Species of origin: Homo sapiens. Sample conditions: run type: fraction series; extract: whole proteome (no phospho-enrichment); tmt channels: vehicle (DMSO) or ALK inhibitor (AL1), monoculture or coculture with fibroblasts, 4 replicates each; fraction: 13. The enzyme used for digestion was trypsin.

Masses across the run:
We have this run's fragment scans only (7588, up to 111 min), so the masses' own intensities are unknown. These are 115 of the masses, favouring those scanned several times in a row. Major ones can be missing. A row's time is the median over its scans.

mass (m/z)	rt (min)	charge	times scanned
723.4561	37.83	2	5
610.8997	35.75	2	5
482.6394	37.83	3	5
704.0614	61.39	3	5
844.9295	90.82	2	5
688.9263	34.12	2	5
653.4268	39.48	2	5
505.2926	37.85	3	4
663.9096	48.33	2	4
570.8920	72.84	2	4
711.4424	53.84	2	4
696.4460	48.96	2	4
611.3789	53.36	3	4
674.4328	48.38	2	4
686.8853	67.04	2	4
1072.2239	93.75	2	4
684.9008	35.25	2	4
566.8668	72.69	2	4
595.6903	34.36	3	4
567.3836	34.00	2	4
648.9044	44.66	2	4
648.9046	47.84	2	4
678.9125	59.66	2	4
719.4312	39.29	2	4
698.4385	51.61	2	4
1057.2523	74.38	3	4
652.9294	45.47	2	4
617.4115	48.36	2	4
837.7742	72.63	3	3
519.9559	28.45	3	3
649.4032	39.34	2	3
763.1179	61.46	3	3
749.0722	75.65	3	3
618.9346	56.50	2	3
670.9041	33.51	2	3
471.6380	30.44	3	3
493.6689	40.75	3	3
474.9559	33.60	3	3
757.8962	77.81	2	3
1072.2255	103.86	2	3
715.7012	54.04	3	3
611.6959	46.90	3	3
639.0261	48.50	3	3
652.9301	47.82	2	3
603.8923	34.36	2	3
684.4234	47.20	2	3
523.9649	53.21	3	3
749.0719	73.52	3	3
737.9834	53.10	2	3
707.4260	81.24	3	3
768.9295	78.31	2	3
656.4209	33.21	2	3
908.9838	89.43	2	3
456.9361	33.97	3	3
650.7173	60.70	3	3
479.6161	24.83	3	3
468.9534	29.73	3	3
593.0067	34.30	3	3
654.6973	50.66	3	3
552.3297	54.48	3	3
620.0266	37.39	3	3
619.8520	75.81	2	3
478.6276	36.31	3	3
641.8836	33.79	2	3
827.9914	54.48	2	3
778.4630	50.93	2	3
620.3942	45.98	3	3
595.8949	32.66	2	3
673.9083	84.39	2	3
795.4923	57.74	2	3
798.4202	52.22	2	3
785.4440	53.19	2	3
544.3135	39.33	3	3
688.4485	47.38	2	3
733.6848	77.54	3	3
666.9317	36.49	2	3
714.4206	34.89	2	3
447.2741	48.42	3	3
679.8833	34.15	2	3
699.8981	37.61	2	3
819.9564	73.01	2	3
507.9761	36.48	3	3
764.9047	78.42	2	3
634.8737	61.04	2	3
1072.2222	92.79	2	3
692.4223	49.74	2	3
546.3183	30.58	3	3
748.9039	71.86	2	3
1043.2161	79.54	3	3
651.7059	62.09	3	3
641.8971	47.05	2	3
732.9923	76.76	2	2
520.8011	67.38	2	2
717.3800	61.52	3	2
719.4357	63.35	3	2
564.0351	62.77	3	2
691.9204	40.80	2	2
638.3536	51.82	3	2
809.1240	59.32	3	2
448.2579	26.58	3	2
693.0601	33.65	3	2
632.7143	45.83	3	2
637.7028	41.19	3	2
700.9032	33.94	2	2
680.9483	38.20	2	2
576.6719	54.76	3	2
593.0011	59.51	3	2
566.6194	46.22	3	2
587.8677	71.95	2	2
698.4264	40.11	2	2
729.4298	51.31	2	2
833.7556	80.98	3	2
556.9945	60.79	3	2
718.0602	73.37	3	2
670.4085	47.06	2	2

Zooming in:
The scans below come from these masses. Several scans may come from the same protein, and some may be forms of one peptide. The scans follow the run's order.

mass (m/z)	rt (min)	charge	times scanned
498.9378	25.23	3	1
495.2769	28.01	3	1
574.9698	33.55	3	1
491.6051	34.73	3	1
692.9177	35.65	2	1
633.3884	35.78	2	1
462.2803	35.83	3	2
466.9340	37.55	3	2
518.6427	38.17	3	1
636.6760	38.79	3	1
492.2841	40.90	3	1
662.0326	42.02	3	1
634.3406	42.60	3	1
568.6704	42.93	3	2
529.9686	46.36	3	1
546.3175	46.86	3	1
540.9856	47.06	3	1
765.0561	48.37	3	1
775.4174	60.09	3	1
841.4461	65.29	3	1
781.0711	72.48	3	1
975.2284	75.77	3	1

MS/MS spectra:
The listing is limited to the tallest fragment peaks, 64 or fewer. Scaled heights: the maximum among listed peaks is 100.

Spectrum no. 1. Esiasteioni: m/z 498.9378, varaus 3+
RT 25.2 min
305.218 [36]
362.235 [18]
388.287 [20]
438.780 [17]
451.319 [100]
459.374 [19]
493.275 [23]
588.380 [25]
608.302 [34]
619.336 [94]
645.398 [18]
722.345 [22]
Matches:
1. (tmtpro)-GMDNQGHK(tmtpro) - very high
Annotation:
305.218 [36] (unassigned)
362.235 [18] (b1)
388.287 [20] (unassigned)
438.780 [17] (unassigned)
451.319 [100] (y1)
459.374 [19] (unassigned)
493.275 [23] (b2)
588.380 [25] (y2)
608.302 [34] (b3)
619.336 [94] (unassigned)
645.398 [18] (y3)
722.345 [22] (b4)

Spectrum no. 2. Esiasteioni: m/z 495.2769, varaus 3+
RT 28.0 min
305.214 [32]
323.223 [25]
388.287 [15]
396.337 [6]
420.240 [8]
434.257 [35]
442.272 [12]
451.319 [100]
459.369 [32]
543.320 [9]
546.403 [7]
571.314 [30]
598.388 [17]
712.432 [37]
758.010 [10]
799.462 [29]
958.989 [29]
Matches:
1. (tmtpro)-EHNSNFK(tmtpro) - very high
Annotation:
305.214 [32] (cleaved tag)
323.223 [25] (unassigned)
388.287 [15] (unassigned)
396.337 [6] (unassigned)
420.240 [8] (unassigned)
434.257 [35] (b1)
442.272 [12] (unassigned)
451.319 [100] (y1)
459.369 [32] (unassigned)
543.320 [9] (a2)
546.403 [7] (unassigned)
571.314 [30] (b2)
598.388 [17] (y2)
712.432 [37] (y3)
758.010 [10] (unassigned)
799.462 [29] (y4)
958.989 [29] (unassigned)

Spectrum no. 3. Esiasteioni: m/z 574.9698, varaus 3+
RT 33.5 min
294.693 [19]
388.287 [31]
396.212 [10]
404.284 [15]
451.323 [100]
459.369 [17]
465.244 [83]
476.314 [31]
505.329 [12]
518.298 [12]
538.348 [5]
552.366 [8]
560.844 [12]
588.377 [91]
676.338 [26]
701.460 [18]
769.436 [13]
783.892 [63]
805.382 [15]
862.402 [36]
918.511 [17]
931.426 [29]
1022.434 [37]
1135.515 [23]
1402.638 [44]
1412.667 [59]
Matches:
1. (tmtpro)-C(cam)PNEGC(cam)LHK(tmtpro) - very high
Annotation:
294.693 [19] (y2^2+)
388.287 [31] (unassigned)
396.212 [10] (unassigned)
404.284 [15] (unassigned)
451.323 [100] (y1)
459.369 [17] (unassigned)
465.244 [83] (b1)
476.314 [31] (unassigned)
505.329 [12] (unassigned)
518.298 [12] (unassigned)
538.348 [5] (unassigned)
552.366 [8] (unassigned)
560.844 [12] (unassigned)
588.377 [91] (y2)
676.338 [26] (b3)
701.460 [18] (y3)
769.436 [13] (unassigned)
783.892 [63] (unassigned)
805.382 [15] (b4)
862.402 [36] (b5)
918.511 [17] (y5)
931.426 [29] (unassigned)
1022.434 [37] (b6)
1135.515 [23] (b7)
1402.638 [44] (unassigned)
1412.667 [59] (unassigned)

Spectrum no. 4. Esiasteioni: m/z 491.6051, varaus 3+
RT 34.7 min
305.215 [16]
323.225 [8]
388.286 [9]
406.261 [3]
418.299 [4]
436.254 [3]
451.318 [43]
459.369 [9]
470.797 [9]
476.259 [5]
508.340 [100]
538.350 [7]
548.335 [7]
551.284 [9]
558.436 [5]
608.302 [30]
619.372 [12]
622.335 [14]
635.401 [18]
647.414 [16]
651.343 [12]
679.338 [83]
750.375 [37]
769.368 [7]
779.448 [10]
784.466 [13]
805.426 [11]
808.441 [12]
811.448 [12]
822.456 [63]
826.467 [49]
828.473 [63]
Matches:
1. (tmtpro)-MDGAASQGK(tmtpro) - very high
Annotation:
305.215 [16] (cleaved tag)
323.225 [8] (unassigned)
388.286 [9] (unassigned)
406.261 [3] (unassigned)
418.299 [4] (unassigned)
436.254 [3] (b1)
451.318 [43] (y1)
459.369 [9] (unassigned)
470.797 [9] (unassigned)
476.259 [5] (unassigned)
508.340 [100] (y2)
538.350 [7] (unassigned)
548.335 [7] (unassigned)
551.284 [9] (b2)
558.436 [5] (unassigned)
608.302 [30] (b3)
619.372 [12] (y3-NH3)
622.335 [14] (unassigned)
635.401 [18] (unassigned)
647.414 [16] (unassigned)
651.343 [12] (a4)
679.338 [83] (b4)
750.375 [37] (b5)
769.368 [7] (unassigned)
779.448 [10] (unassigned)
784.466 [13] (unassigned)
805.426 [11] (unassigned)
808.441 [12] (unassigned)
811.448 [12] (unassigned)
822.456 [63] (unassigned)
826.467 [49] (unassigned)
828.473 [63] (unassigned)

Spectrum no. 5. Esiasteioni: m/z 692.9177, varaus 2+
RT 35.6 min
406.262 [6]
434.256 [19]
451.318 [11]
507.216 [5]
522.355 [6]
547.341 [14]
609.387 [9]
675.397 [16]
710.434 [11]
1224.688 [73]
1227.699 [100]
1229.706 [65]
Matches:
1. (tmtpro)-EIQTSAK(tmtpro) - very high
Annotation:
406.262 [6] (a1)
434.256 [19] (b1)
451.318 [11] (y1)
507.216 [5] (unassigned)
522.355 [6] (y2)
547.341 [14] (b2)
609.387 [9] (y3)
675.397 [16] (b3)
710.434 [11] (y4)
1224.688 [73] (unassigned)
1227.699 [100] (unassigned)
1229.706 [65] (unassigned)

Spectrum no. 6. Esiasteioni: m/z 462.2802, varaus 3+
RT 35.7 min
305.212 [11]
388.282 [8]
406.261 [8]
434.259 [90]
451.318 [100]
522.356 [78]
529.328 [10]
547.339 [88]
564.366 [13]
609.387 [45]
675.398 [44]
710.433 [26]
Same neutral mass as scan 5, in a different charge state and at about the same time. The peaks in common include scan 5's b1, b2, b3, y1, y2, y3 and y4.
Matches:
1. (tmtpro)-EIQTSAK(tmtpro) - very high
Annotation:
305.212 [11] (cleaved tag)
388.282 [8] (unassigned)
406.261 [8] (a1)
434.259 [90] (b1)
451.318 [100] (y1)
522.356 [78] (y2)
529.328 [10] (b2-H2O)
547.339 [88] (b2)
564.366 [13] (unassigned)
609.387 [45] (y3)
675.398 [44] (b3)
710.433 [26] (y4)

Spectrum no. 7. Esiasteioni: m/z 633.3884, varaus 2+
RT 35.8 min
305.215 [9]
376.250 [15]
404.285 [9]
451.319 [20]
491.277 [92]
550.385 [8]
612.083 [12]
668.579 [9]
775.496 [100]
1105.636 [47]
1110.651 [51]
Matches:
1. (tmtpro)-ADPGAVK(tmtpro) - moderate
Annotation:
305.215 [9] (cleaved tag)
376.250 [15] (b1)
404.285 [9] (unassigned)
451.319 [20] (y1)
491.277 [92] (b2)
550.385 [8] (y2)
612.083 [12] (unassigned)
668.579 [9] (unassigned)
775.496 [100] (y5)
1105.636 [47] (unassigned)
1110.651 [51] (unassigned)

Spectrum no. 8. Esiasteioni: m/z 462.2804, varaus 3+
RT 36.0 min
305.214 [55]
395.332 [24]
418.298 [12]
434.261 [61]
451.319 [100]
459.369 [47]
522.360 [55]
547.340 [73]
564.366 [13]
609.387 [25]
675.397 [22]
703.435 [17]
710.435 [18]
The same precursor as scan 6 and at about the same time. Recurring here: that scan's b1, b2, b3, y1, y2, y3 and y4.
Matches:
1. (tmtpro)-EIQTSAK(tmtpro) - very high
Annotation:
305.214 [55] (cleaved tag)
395.332 [24] (unassigned)
418.298 [12] (unassigned)
434.261 [61] (b1)
451.319 [100] (y1)
459.369 [47] (unassigned)
522.360 [55] (y2)
547.340 [73] (b2)
564.366 [13] (unassigned)
609.387 [25] (y3)
675.397 [22] (b3)
703.435 [17] (unassigned)
710.435 [18] (y4)

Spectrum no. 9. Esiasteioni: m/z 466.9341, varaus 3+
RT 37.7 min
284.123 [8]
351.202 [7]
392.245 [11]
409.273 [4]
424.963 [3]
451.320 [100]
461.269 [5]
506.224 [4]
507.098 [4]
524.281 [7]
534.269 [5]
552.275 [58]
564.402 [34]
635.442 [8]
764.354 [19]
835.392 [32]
Matches:
1. (tmtpro)-SC(cam)PDAIK(tmtpro) - very high
Annotation:
284.123 [8] (int(PDA))
351.202 [7] (unassigned)
392.245 [11] (b1)
409.273 [4] (unassigned)
424.963 [3] (unassigned)
451.320 [100] (y1)
461.269 [5] (unassigned)
506.224 [4] (unassigned)
507.098 [4] (unassigned)
524.281 [7] (a2)
534.269 [5] (b2-H2O)
552.275 [58] (b2)
564.402 [34] (y2)
635.442 [8] (y3)
764.354 [19] (b4)
835.392 [32] (b5)

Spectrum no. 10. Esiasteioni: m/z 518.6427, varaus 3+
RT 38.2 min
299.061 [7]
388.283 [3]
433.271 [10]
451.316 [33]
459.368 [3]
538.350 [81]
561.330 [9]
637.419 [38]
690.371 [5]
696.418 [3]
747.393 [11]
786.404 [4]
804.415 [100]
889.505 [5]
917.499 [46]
Matches:
1. (tmtpro)-QQEGGIVSK(tmtpro) - very high
Annotation:
299.061 [7] (unassigned)
388.283 [3] (unassigned)
433.271 [10] (b1)
451.316 [33] (y1)
459.368 [3] (unassigned)
538.350 [81] (y2)
561.330 [9] (b2)
637.419 [38] (y3)
690.371 [5] (b3)
696.418 [3] (unassigned)
747.393 [11] (b4)
786.404 [4] (b5-H2O)
804.415 [100] (b5)
889.505 [5] (a6)
917.499 [46] (b6)

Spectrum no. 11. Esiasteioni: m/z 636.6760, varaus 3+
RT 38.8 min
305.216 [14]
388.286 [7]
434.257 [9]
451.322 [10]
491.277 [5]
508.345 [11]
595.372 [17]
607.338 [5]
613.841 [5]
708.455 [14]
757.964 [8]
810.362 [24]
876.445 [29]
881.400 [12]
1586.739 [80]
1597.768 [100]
Matches:
1. (tmtpro)-ESC(cam)EAYRLSGK(tmtpro) - very high
Annotation:
305.216 [14] (cleaved tag)
388.286 [7] (unassigned)
434.257 [9] (b1)
451.322 [10] (y1)
491.277 [5] (unassigned)
508.345 [11] (y2)
595.372 [17] (y3)
607.338 [5] (unassigned)
613.841 [5] (unassigned)
708.455 [14] (y4)
757.964 [8] (unassigned)
810.362 [24] (b4)
876.445 [29] (unassigned)
881.400 [12] (b5)
1586.739 [80] (unassigned)
1597.768 [100] (unassigned)

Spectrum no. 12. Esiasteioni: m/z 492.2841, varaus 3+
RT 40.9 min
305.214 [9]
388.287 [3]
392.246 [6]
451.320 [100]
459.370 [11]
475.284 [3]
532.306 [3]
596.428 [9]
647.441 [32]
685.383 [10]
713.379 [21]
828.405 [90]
Matches:
1. (tmtpro)-STGYDPVK(tmtpro) - very high
Annotation:
305.214 [9] (cleaved tag)
388.287 [3] (unassigned)
392.246 [6] (b1)
451.320 [100] (y1)
459.370 [11] (unassigned)
475.284 [3] (b2-H2O)
532.306 [3] (b3-H2O)
596.428 [9] (unassigned)
647.441 [32] (y3)
685.383 [10] (a4)
713.379 [21] (b4)
828.405 [90] (b5)

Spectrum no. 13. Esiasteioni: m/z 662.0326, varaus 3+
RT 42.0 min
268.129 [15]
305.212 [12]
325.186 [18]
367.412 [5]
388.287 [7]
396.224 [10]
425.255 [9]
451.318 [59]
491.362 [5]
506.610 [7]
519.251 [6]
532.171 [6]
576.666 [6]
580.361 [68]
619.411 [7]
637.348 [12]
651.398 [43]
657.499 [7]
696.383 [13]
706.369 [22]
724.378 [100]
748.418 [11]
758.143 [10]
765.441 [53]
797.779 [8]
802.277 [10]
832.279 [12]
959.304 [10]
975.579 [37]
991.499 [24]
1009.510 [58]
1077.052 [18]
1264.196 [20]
Matches:
1. (tmtpro)-SSTGSPTSPLNAEK(tmtpro) - very high
Annotation:
268.129 [15] (unassigned)
305.212 [12] (cleaved tag)
325.186 [18] (int(PLN))
367.412 [5] (unassigned)
388.287 [7] (unassigned)
396.224 [10] (int(PLNA))
425.255 [9] (unassigned)
451.318 [59] (y1)
491.362 [5] (unassigned)
506.610 [7] (unassigned)
519.251 [6] (unassigned)
532.171 [6] (unassigned)
576.666 [6] (unassigned)
580.361 [68] (y2)
619.411 [7] (unassigned)
637.348 [12] (b4)
651.398 [43] (y3)
657.499 [7] (unassigned)
696.383 [13] (a5)
706.369 [22] (b5-H2O)
724.378 [100] (b5)
748.418 [11] (y4-NH3)
758.143 [10] (unassigned)
765.441 [53] (y4)
797.779 [8] (unassigned)
802.277 [10] (unassigned)
832.279 [12] (unassigned)
959.304 [10] (unassigned)
975.579 [37] (y6)
991.499 [24] (b8-H2O)
1009.510 [58] (b8)
1077.052 [18] (unassigned)
1264.196 [20] (unassigned)

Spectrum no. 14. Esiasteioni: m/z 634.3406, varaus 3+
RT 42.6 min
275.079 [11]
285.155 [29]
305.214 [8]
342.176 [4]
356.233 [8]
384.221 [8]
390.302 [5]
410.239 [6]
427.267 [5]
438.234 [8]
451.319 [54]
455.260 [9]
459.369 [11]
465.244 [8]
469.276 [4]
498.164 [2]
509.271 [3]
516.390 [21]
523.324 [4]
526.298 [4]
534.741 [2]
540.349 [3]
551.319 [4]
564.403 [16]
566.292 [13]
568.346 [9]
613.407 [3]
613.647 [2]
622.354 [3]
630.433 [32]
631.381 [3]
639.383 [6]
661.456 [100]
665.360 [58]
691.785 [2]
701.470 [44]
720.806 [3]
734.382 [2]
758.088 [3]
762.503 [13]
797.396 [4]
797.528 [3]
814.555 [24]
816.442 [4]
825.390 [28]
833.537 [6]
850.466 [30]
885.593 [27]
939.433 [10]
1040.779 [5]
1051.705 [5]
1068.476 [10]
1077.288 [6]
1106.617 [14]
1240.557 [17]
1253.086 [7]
Matches:
1. (tmtpro)-C(cam)TVC(cam)NEATPIK(tmtpro) - very high
Annotation:
275.079 [11] (int(C(cam)N))
285.155 [29] (unassigned)
305.214 [8] (cleaved tag)
342.176 [4] (unassigned)
356.233 [8] (unassigned)
384.221 [8] (unassigned)
390.302 [5] (unassigned)
410.239 [6] (unassigned)
427.267 [5] (unassigned)
438.234 [8] (unassigned)
451.319 [54] (y1)
455.260 [9] (unassigned)
459.369 [11] (unassigned)
465.244 [8] (b1)
469.276 [4] (unassigned)
498.164 [2] (unassigned)
509.271 [3] (unassigned)
516.390 [21] (unassigned)
523.324 [4] (unassigned)
526.298 [4] (unassigned)
534.741 [2] (unassigned)
540.349 [3] (unassigned)
551.319 [4] (unassigned)
564.403 [16] (y2)
566.292 [13] (b2)
568.346 [9] (unassigned)
613.407 [3] (unassigned)
613.647 [2] (unassigned)
622.354 [3] (unassigned)
630.433 [32] (unassigned)
631.381 [3] (unassigned)
639.383 [6] (unassigned)
661.456 [100] (y3)
665.360 [58] (b3)
691.785 [2] (unassigned)
701.470 [44] (unassigned)
720.806 [3] (unassigned)
734.382 [2] (unassigned)
758.088 [3] (unassigned)
762.503 [13] (y4)
797.396 [4] (a4)
797.528 [3] (unassigned)
814.555 [24] (unassigned)
816.442 [4] (unassigned)
825.390 [28] (b4)
833.537 [6] (y5)
850.466 [30] (unassigned)
885.593 [27] (unassigned)
939.433 [10] (b5)
1040.779 [5] (unassigned)
1051.705 [5] (unassigned)
1068.476 [10] (b6)
1077.288 [6] (unassigned)
1106.617 [14] (unassigned)
1240.557 [17] (b8)
1253.086 [7] (unassigned)

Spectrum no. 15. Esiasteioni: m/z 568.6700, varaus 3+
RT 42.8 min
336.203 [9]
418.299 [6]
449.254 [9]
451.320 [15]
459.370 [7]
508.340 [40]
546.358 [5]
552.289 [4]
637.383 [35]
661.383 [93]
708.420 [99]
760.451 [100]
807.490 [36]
Matches:
1. (tmtpro)-LQDVHVAEGK(tmtpro) - very high
Annotation:
336.203 [9] (int(VHV))
418.299 [6] (b1)
449.254 [9] (b5^2+)
451.320 [15] (y1)
459.370 [7] (unassigned)
508.340 [40] (y2)
546.358 [5] (b2)
552.289 [4] (unassigned)
637.383 [35] (y3)
661.383 [93] (b3)
708.420 [99] (y4)
760.451 [100] (b4)
807.490 [36] (y5)

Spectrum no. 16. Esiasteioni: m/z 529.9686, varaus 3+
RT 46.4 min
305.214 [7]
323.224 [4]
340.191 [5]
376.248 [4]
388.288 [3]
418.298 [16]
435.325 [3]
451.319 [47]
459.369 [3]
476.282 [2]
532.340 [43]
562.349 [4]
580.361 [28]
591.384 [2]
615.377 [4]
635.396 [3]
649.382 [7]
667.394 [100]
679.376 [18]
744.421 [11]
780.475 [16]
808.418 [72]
Matches:
1. (tmtpro)-LNM(ox)ELSEK(tmtpro) - very high
Annotation:
305.214 [7] (cleaved tag)
323.224 [4] (unassigned)
340.191 [5] (unassigned)
376.248 [4] (unassigned)
388.288 [3] (unassigned)
418.298 [16] (b1)
435.325 [3] (unassigned)
451.319 [47] (y1)
459.369 [3] (unassigned)
476.282 [2] (unassigned)
532.340 [43] (b2)
562.349 [4] (y2-H2O)
580.361 [28] (y2)
591.384 [2] (unassigned)
615.377 [4] (b3-CH4SO)
635.396 [3] (unassigned)
649.382 [7] (y3-H2O)
667.394 [100] (y3)
679.376 [18] (b3)
744.421 [11] (b4-CH4SO)
780.475 [16] (y4)
808.418 [72] (b4)

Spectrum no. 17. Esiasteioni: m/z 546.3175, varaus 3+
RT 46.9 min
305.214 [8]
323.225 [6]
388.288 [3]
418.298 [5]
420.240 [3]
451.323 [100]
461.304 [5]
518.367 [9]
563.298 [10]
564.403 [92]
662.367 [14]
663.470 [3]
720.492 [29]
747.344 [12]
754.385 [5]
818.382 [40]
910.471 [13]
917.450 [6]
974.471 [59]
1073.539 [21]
Matches:
1. DM(ox)RQTVAVGVIK(tmtpro) - very high
Annotation:
305.214 [8] (cleaved tag)
323.225 [6] (unassigned)
388.288 [3] (unassigned)
418.298 [5] (unassigned)
420.240 [3] (unassigned)
451.323 [100] (y1)
461.304 [5] (unassigned)
518.367 [9] (unassigned)
563.298 [10] (unassigned)
564.403 [92] (y2)
662.367 [14] (unassigned)
663.470 [3] (y3)
720.492 [29] (y4)
747.344 [12] (b6)
754.385 [5] (b7-CH4SO)
818.382 [40] (b7)
910.471 [13] (b9-CH4SO)
917.450 [6] (b8)
974.471 [59] (b9)
1073.539 [21] (b10)

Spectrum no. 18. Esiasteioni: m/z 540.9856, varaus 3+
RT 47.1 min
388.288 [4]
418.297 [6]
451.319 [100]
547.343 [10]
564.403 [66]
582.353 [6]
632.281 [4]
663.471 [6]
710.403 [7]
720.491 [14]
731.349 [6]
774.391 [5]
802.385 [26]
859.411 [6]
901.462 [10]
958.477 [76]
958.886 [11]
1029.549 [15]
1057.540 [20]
Compared with scan 17, this peptide measures about 16.00 Da lighter. Shared peaks include scan 17's y1, y2, y3 and y4. Shifted by that mass: that scan's b6 to 731.35, b7 to 802.39, b8 to 901.46, b9 to 958.48, b10 to 1057.54.
Matches:
1. DMRQTVAVGVIK(tmtpro) - very high
Annotation:
388.288 [4] (unassigned)
418.297 [6] (unassigned)
451.319 [100] (y1)
547.343 [10] (unassigned)
564.403 [66] (y2)
582.353 [6] (unassigned)
632.281 [4] (b5)
663.471 [6] (y3)
710.403 [7] (unassigned)
720.491 [14] (y4)
731.349 [6] (b6)
774.391 [5] (a7)
802.385 [26] (b7)
859.411 [6] (unassigned)
901.462 [10] (b8)
958.477 [76] (b9)
958.886 [11] (unassigned)
1029.549 [15] (a10)
1057.540 [20] (b10)

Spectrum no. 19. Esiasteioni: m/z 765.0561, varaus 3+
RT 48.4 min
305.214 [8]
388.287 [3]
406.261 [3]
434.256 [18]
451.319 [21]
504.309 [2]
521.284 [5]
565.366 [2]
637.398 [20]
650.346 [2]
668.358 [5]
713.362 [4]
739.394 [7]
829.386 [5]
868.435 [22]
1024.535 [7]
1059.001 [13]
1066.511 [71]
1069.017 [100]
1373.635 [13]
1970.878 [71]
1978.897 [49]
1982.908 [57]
Matches:
1. (tmtpro)-ESFAEMNRGSNEWK(tmtpro) - very high
Annotation:
305.214 [8] (cleaved tag)
388.287 [3] (unassigned)
406.261 [3] (a1)
434.256 [18] (b1)
451.319 [21] (y1)
504.309 [2] (unassigned)
521.284 [5] (b2)
565.366 [2] (unassigned)
637.398 [20] (y2)
650.346 [2] (b3-H2O)
668.358 [5] (b3)
713.362 [4] (y9^2+)
739.394 [7] (b4)
829.386 [5] (unassigned)
868.435 [22] (b5)
1024.535 [7] (y6)
1059.001 [13] (unassigned)
1066.511 [71] (unassigned)
1069.017 [100] (unassigned)
1373.635 [13] (unassigned)
1970.878 [71] (unassigned)
1978.897 [49] (unassigned)
1982.908 [57] (unassigned)

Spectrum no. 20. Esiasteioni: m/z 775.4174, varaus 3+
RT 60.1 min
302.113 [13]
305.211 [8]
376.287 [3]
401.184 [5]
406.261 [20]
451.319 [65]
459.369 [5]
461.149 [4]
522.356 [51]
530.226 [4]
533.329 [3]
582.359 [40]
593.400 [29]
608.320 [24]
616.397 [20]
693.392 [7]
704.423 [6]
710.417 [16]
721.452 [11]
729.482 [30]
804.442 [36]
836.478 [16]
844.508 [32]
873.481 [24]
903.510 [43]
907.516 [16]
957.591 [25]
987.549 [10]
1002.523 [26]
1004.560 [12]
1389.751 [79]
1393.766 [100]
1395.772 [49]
Matches:
1. (tmtpro)-TPLIDLC(cam)DGQADQAAK(tmtpro) - very high
Annotation:
302.113 [13] (unassigned)
305.211 [8] (unassigned)
376.287 [3] (unassigned)
401.184 [5] (unassigned)
406.261 [20] (b1)
451.319 [65] (y1)
459.369 [5] (unassigned)
461.149 [4] (unassigned)
522.356 [51] (y2)
530.226 [4] (unassigned)
533.329 [3] (unassigned)
582.359 [40] (unassigned)
593.400 [29] (unassigned)
608.320 [24] (unassigned)
616.397 [20] (b3)
693.392 [7] (unassigned)
704.423 [6] (y4-NH3)
710.417 [16] (unassigned)
721.452 [11] (y4)
729.482 [30] (b4)
804.442 [36] (unassigned)
836.478 [16] (y5)
844.508 [32] (b5)
873.481 [24] (unassigned)
903.510 [43] (unassigned)
907.516 [16] (y6)
957.591 [25] (b6)
987.549 [10] (unassigned)
1002.523 [26] (unassigned)
1004.560 [12] (unassigned)
1389.751 [79] (unassigned)
1393.766 [100] (unassigned)
1395.772 [49] (unassigned)

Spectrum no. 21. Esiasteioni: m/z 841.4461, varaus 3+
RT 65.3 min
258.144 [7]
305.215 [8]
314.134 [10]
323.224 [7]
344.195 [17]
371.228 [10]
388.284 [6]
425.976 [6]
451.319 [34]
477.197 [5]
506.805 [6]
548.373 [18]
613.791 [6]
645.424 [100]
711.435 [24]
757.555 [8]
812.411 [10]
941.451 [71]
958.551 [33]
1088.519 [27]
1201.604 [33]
Matches:
1. (tmtpro)-YNTEEFITVYPTDPPK(tmtpro) - very high
Annotation:
258.144 [7] (unassigned)
305.215 [8] (cleaved tag)
314.134 [10] (int(PTD))
323.224 [7] (unassigned)
344.195 [17] (unassigned)
371.228 [10] (unassigned)
388.284 [6] (unassigned)
425.976 [6] (unassigned)
451.319 [34] (y1)
477.197 [5] (int(YPTD))
506.805 [6] (unassigned)
548.373 [18] (y2)
613.791 [6] (unassigned)
645.424 [100] (y3)
711.435 [24] (unassigned)
757.555 [8] (unassigned)
812.411 [10] (b4)
941.451 [71] (b5)
958.551 [33] (y6)
1088.519 [27] (b6)
1201.604 [33] (b7)

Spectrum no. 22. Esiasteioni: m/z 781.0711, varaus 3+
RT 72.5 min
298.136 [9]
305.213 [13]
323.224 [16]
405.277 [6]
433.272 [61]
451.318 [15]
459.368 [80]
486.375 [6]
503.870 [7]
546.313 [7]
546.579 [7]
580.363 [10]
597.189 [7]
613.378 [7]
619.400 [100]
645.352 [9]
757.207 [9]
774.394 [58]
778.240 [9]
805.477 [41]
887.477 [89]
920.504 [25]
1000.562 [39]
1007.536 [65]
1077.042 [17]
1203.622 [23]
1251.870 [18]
Matches: unidentified

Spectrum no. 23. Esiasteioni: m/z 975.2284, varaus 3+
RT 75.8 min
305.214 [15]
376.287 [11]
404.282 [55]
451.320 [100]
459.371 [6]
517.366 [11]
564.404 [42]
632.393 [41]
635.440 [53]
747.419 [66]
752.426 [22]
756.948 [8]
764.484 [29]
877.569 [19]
Matches:
1. (tmtpro)-VIDDTNITRLQLETEIEALK(tmtpro) with an M+1 precursor - high
Annotation:
305.214 [15] (cleaved tag)
376.287 [11] (a1)
404.282 [55] (b1)
451.320 [100] (y1)
459.371 [6] (unassigned)
517.366 [11] (b2)
564.404 [42] (y2)
632.393 [41] (b3)
635.440 [53] (y3)
747.419 [66] (b4)
752.426 [22] (unassigned)
756.948 [8] (unassigned)
764.484 [29] (y4)
877.569 [19] (y5)

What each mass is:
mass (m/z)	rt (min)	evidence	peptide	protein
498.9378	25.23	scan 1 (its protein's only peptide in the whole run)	(tmtpro)-GMDNQGHK(tmtpro)	ATRX (rests on one peptide)
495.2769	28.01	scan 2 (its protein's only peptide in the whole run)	(tmtpro)-EHNSNFK(tmtpro)	SGCB (rests on one peptide)
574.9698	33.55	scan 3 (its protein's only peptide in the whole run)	(tmtpro)-C(cam)PNEGC(cam)LHK(tmtpro)	TRAF6 (rests on one peptide)
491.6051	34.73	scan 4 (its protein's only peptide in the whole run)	(tmtpro)-MDGAASQGK(tmtpro)	RHEB (rests on one peptide)
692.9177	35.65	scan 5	(tmtpro)-EIQTSAK(tmtpro)	CKAP4
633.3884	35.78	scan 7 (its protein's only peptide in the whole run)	(tmtpro)-ADPGAVK(tmtpro) (uncertain)	ZMYND8, if the peptide is right (rests on one peptide)
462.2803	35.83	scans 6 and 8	(tmtpro)-EIQTSAK(tmtpro)	CKAP4
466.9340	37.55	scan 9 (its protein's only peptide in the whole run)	(tmtpro)-SC(cam)PDAIK(tmtpro)	CD9 (rests on one peptide)
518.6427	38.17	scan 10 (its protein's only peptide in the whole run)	(tmtpro)-QQEGGIVSK(tmtpro)	HSPB8 (rests on one peptide)
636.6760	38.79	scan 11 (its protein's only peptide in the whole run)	(tmtpro)-ESC(cam)EAYRLSGK(tmtpro)	CNTNAP1 (rests on one peptide)
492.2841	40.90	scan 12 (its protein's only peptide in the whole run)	(tmtpro)-STGYDPVK(tmtpro)	UBA2 (rests on one peptide)
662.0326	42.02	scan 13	(tmtpro)-SSTGSPTSPLNAEK(tmtpro)	MYLK
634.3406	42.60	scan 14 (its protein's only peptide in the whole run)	(tmtpro)-C(cam)TVC(cam)NEATPIK(tmtpro)	PIP4P2 (rests on one peptide)
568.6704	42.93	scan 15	(tmtpro)-LQDVHVAEGK(tmtpro)	MYLK
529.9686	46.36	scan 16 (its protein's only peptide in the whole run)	(tmtpro)-LNM(ox)ELSEK(tmtpro)	ERP29 (rests on one peptide)
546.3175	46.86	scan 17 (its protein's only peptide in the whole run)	DM(ox)RQTVAVGVIK(tmtpro)	EEF1A1 (or a close relative) (rests on one peptide)
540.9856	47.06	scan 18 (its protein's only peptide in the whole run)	DMRQTVAVGVIK(tmtpro)	EEF1A1 (or a close relative) (rests on one peptide)
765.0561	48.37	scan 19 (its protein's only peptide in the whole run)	(tmtpro)-ESFAEMNRGSNEWK(tmtpro)	COX4I1 (rests on one peptide)
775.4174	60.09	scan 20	(tmtpro)-TPLIDLC(cam)DGQADQAAK(tmtpro)	FAM120A
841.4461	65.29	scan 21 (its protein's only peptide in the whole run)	(tmtpro)-YNTEEFITVYPTDPPK(tmtpro)	OTULIN (rests on one peptide)
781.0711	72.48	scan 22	unknown	-
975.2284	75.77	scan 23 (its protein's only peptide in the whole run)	(tmtpro)-VIDDTNITRLQLETEIEALK(tmtpro) with an M+1 precursor	KRT18 (or a close relative) (rests on one peptide)

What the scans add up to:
- Scans 13 and 15: 2 peptides of Myosin light chain kinase, smooth muscle (MYLK, Q15746). These scans cover residues 1104-1113 and 1772-1785 of its 1914 residues.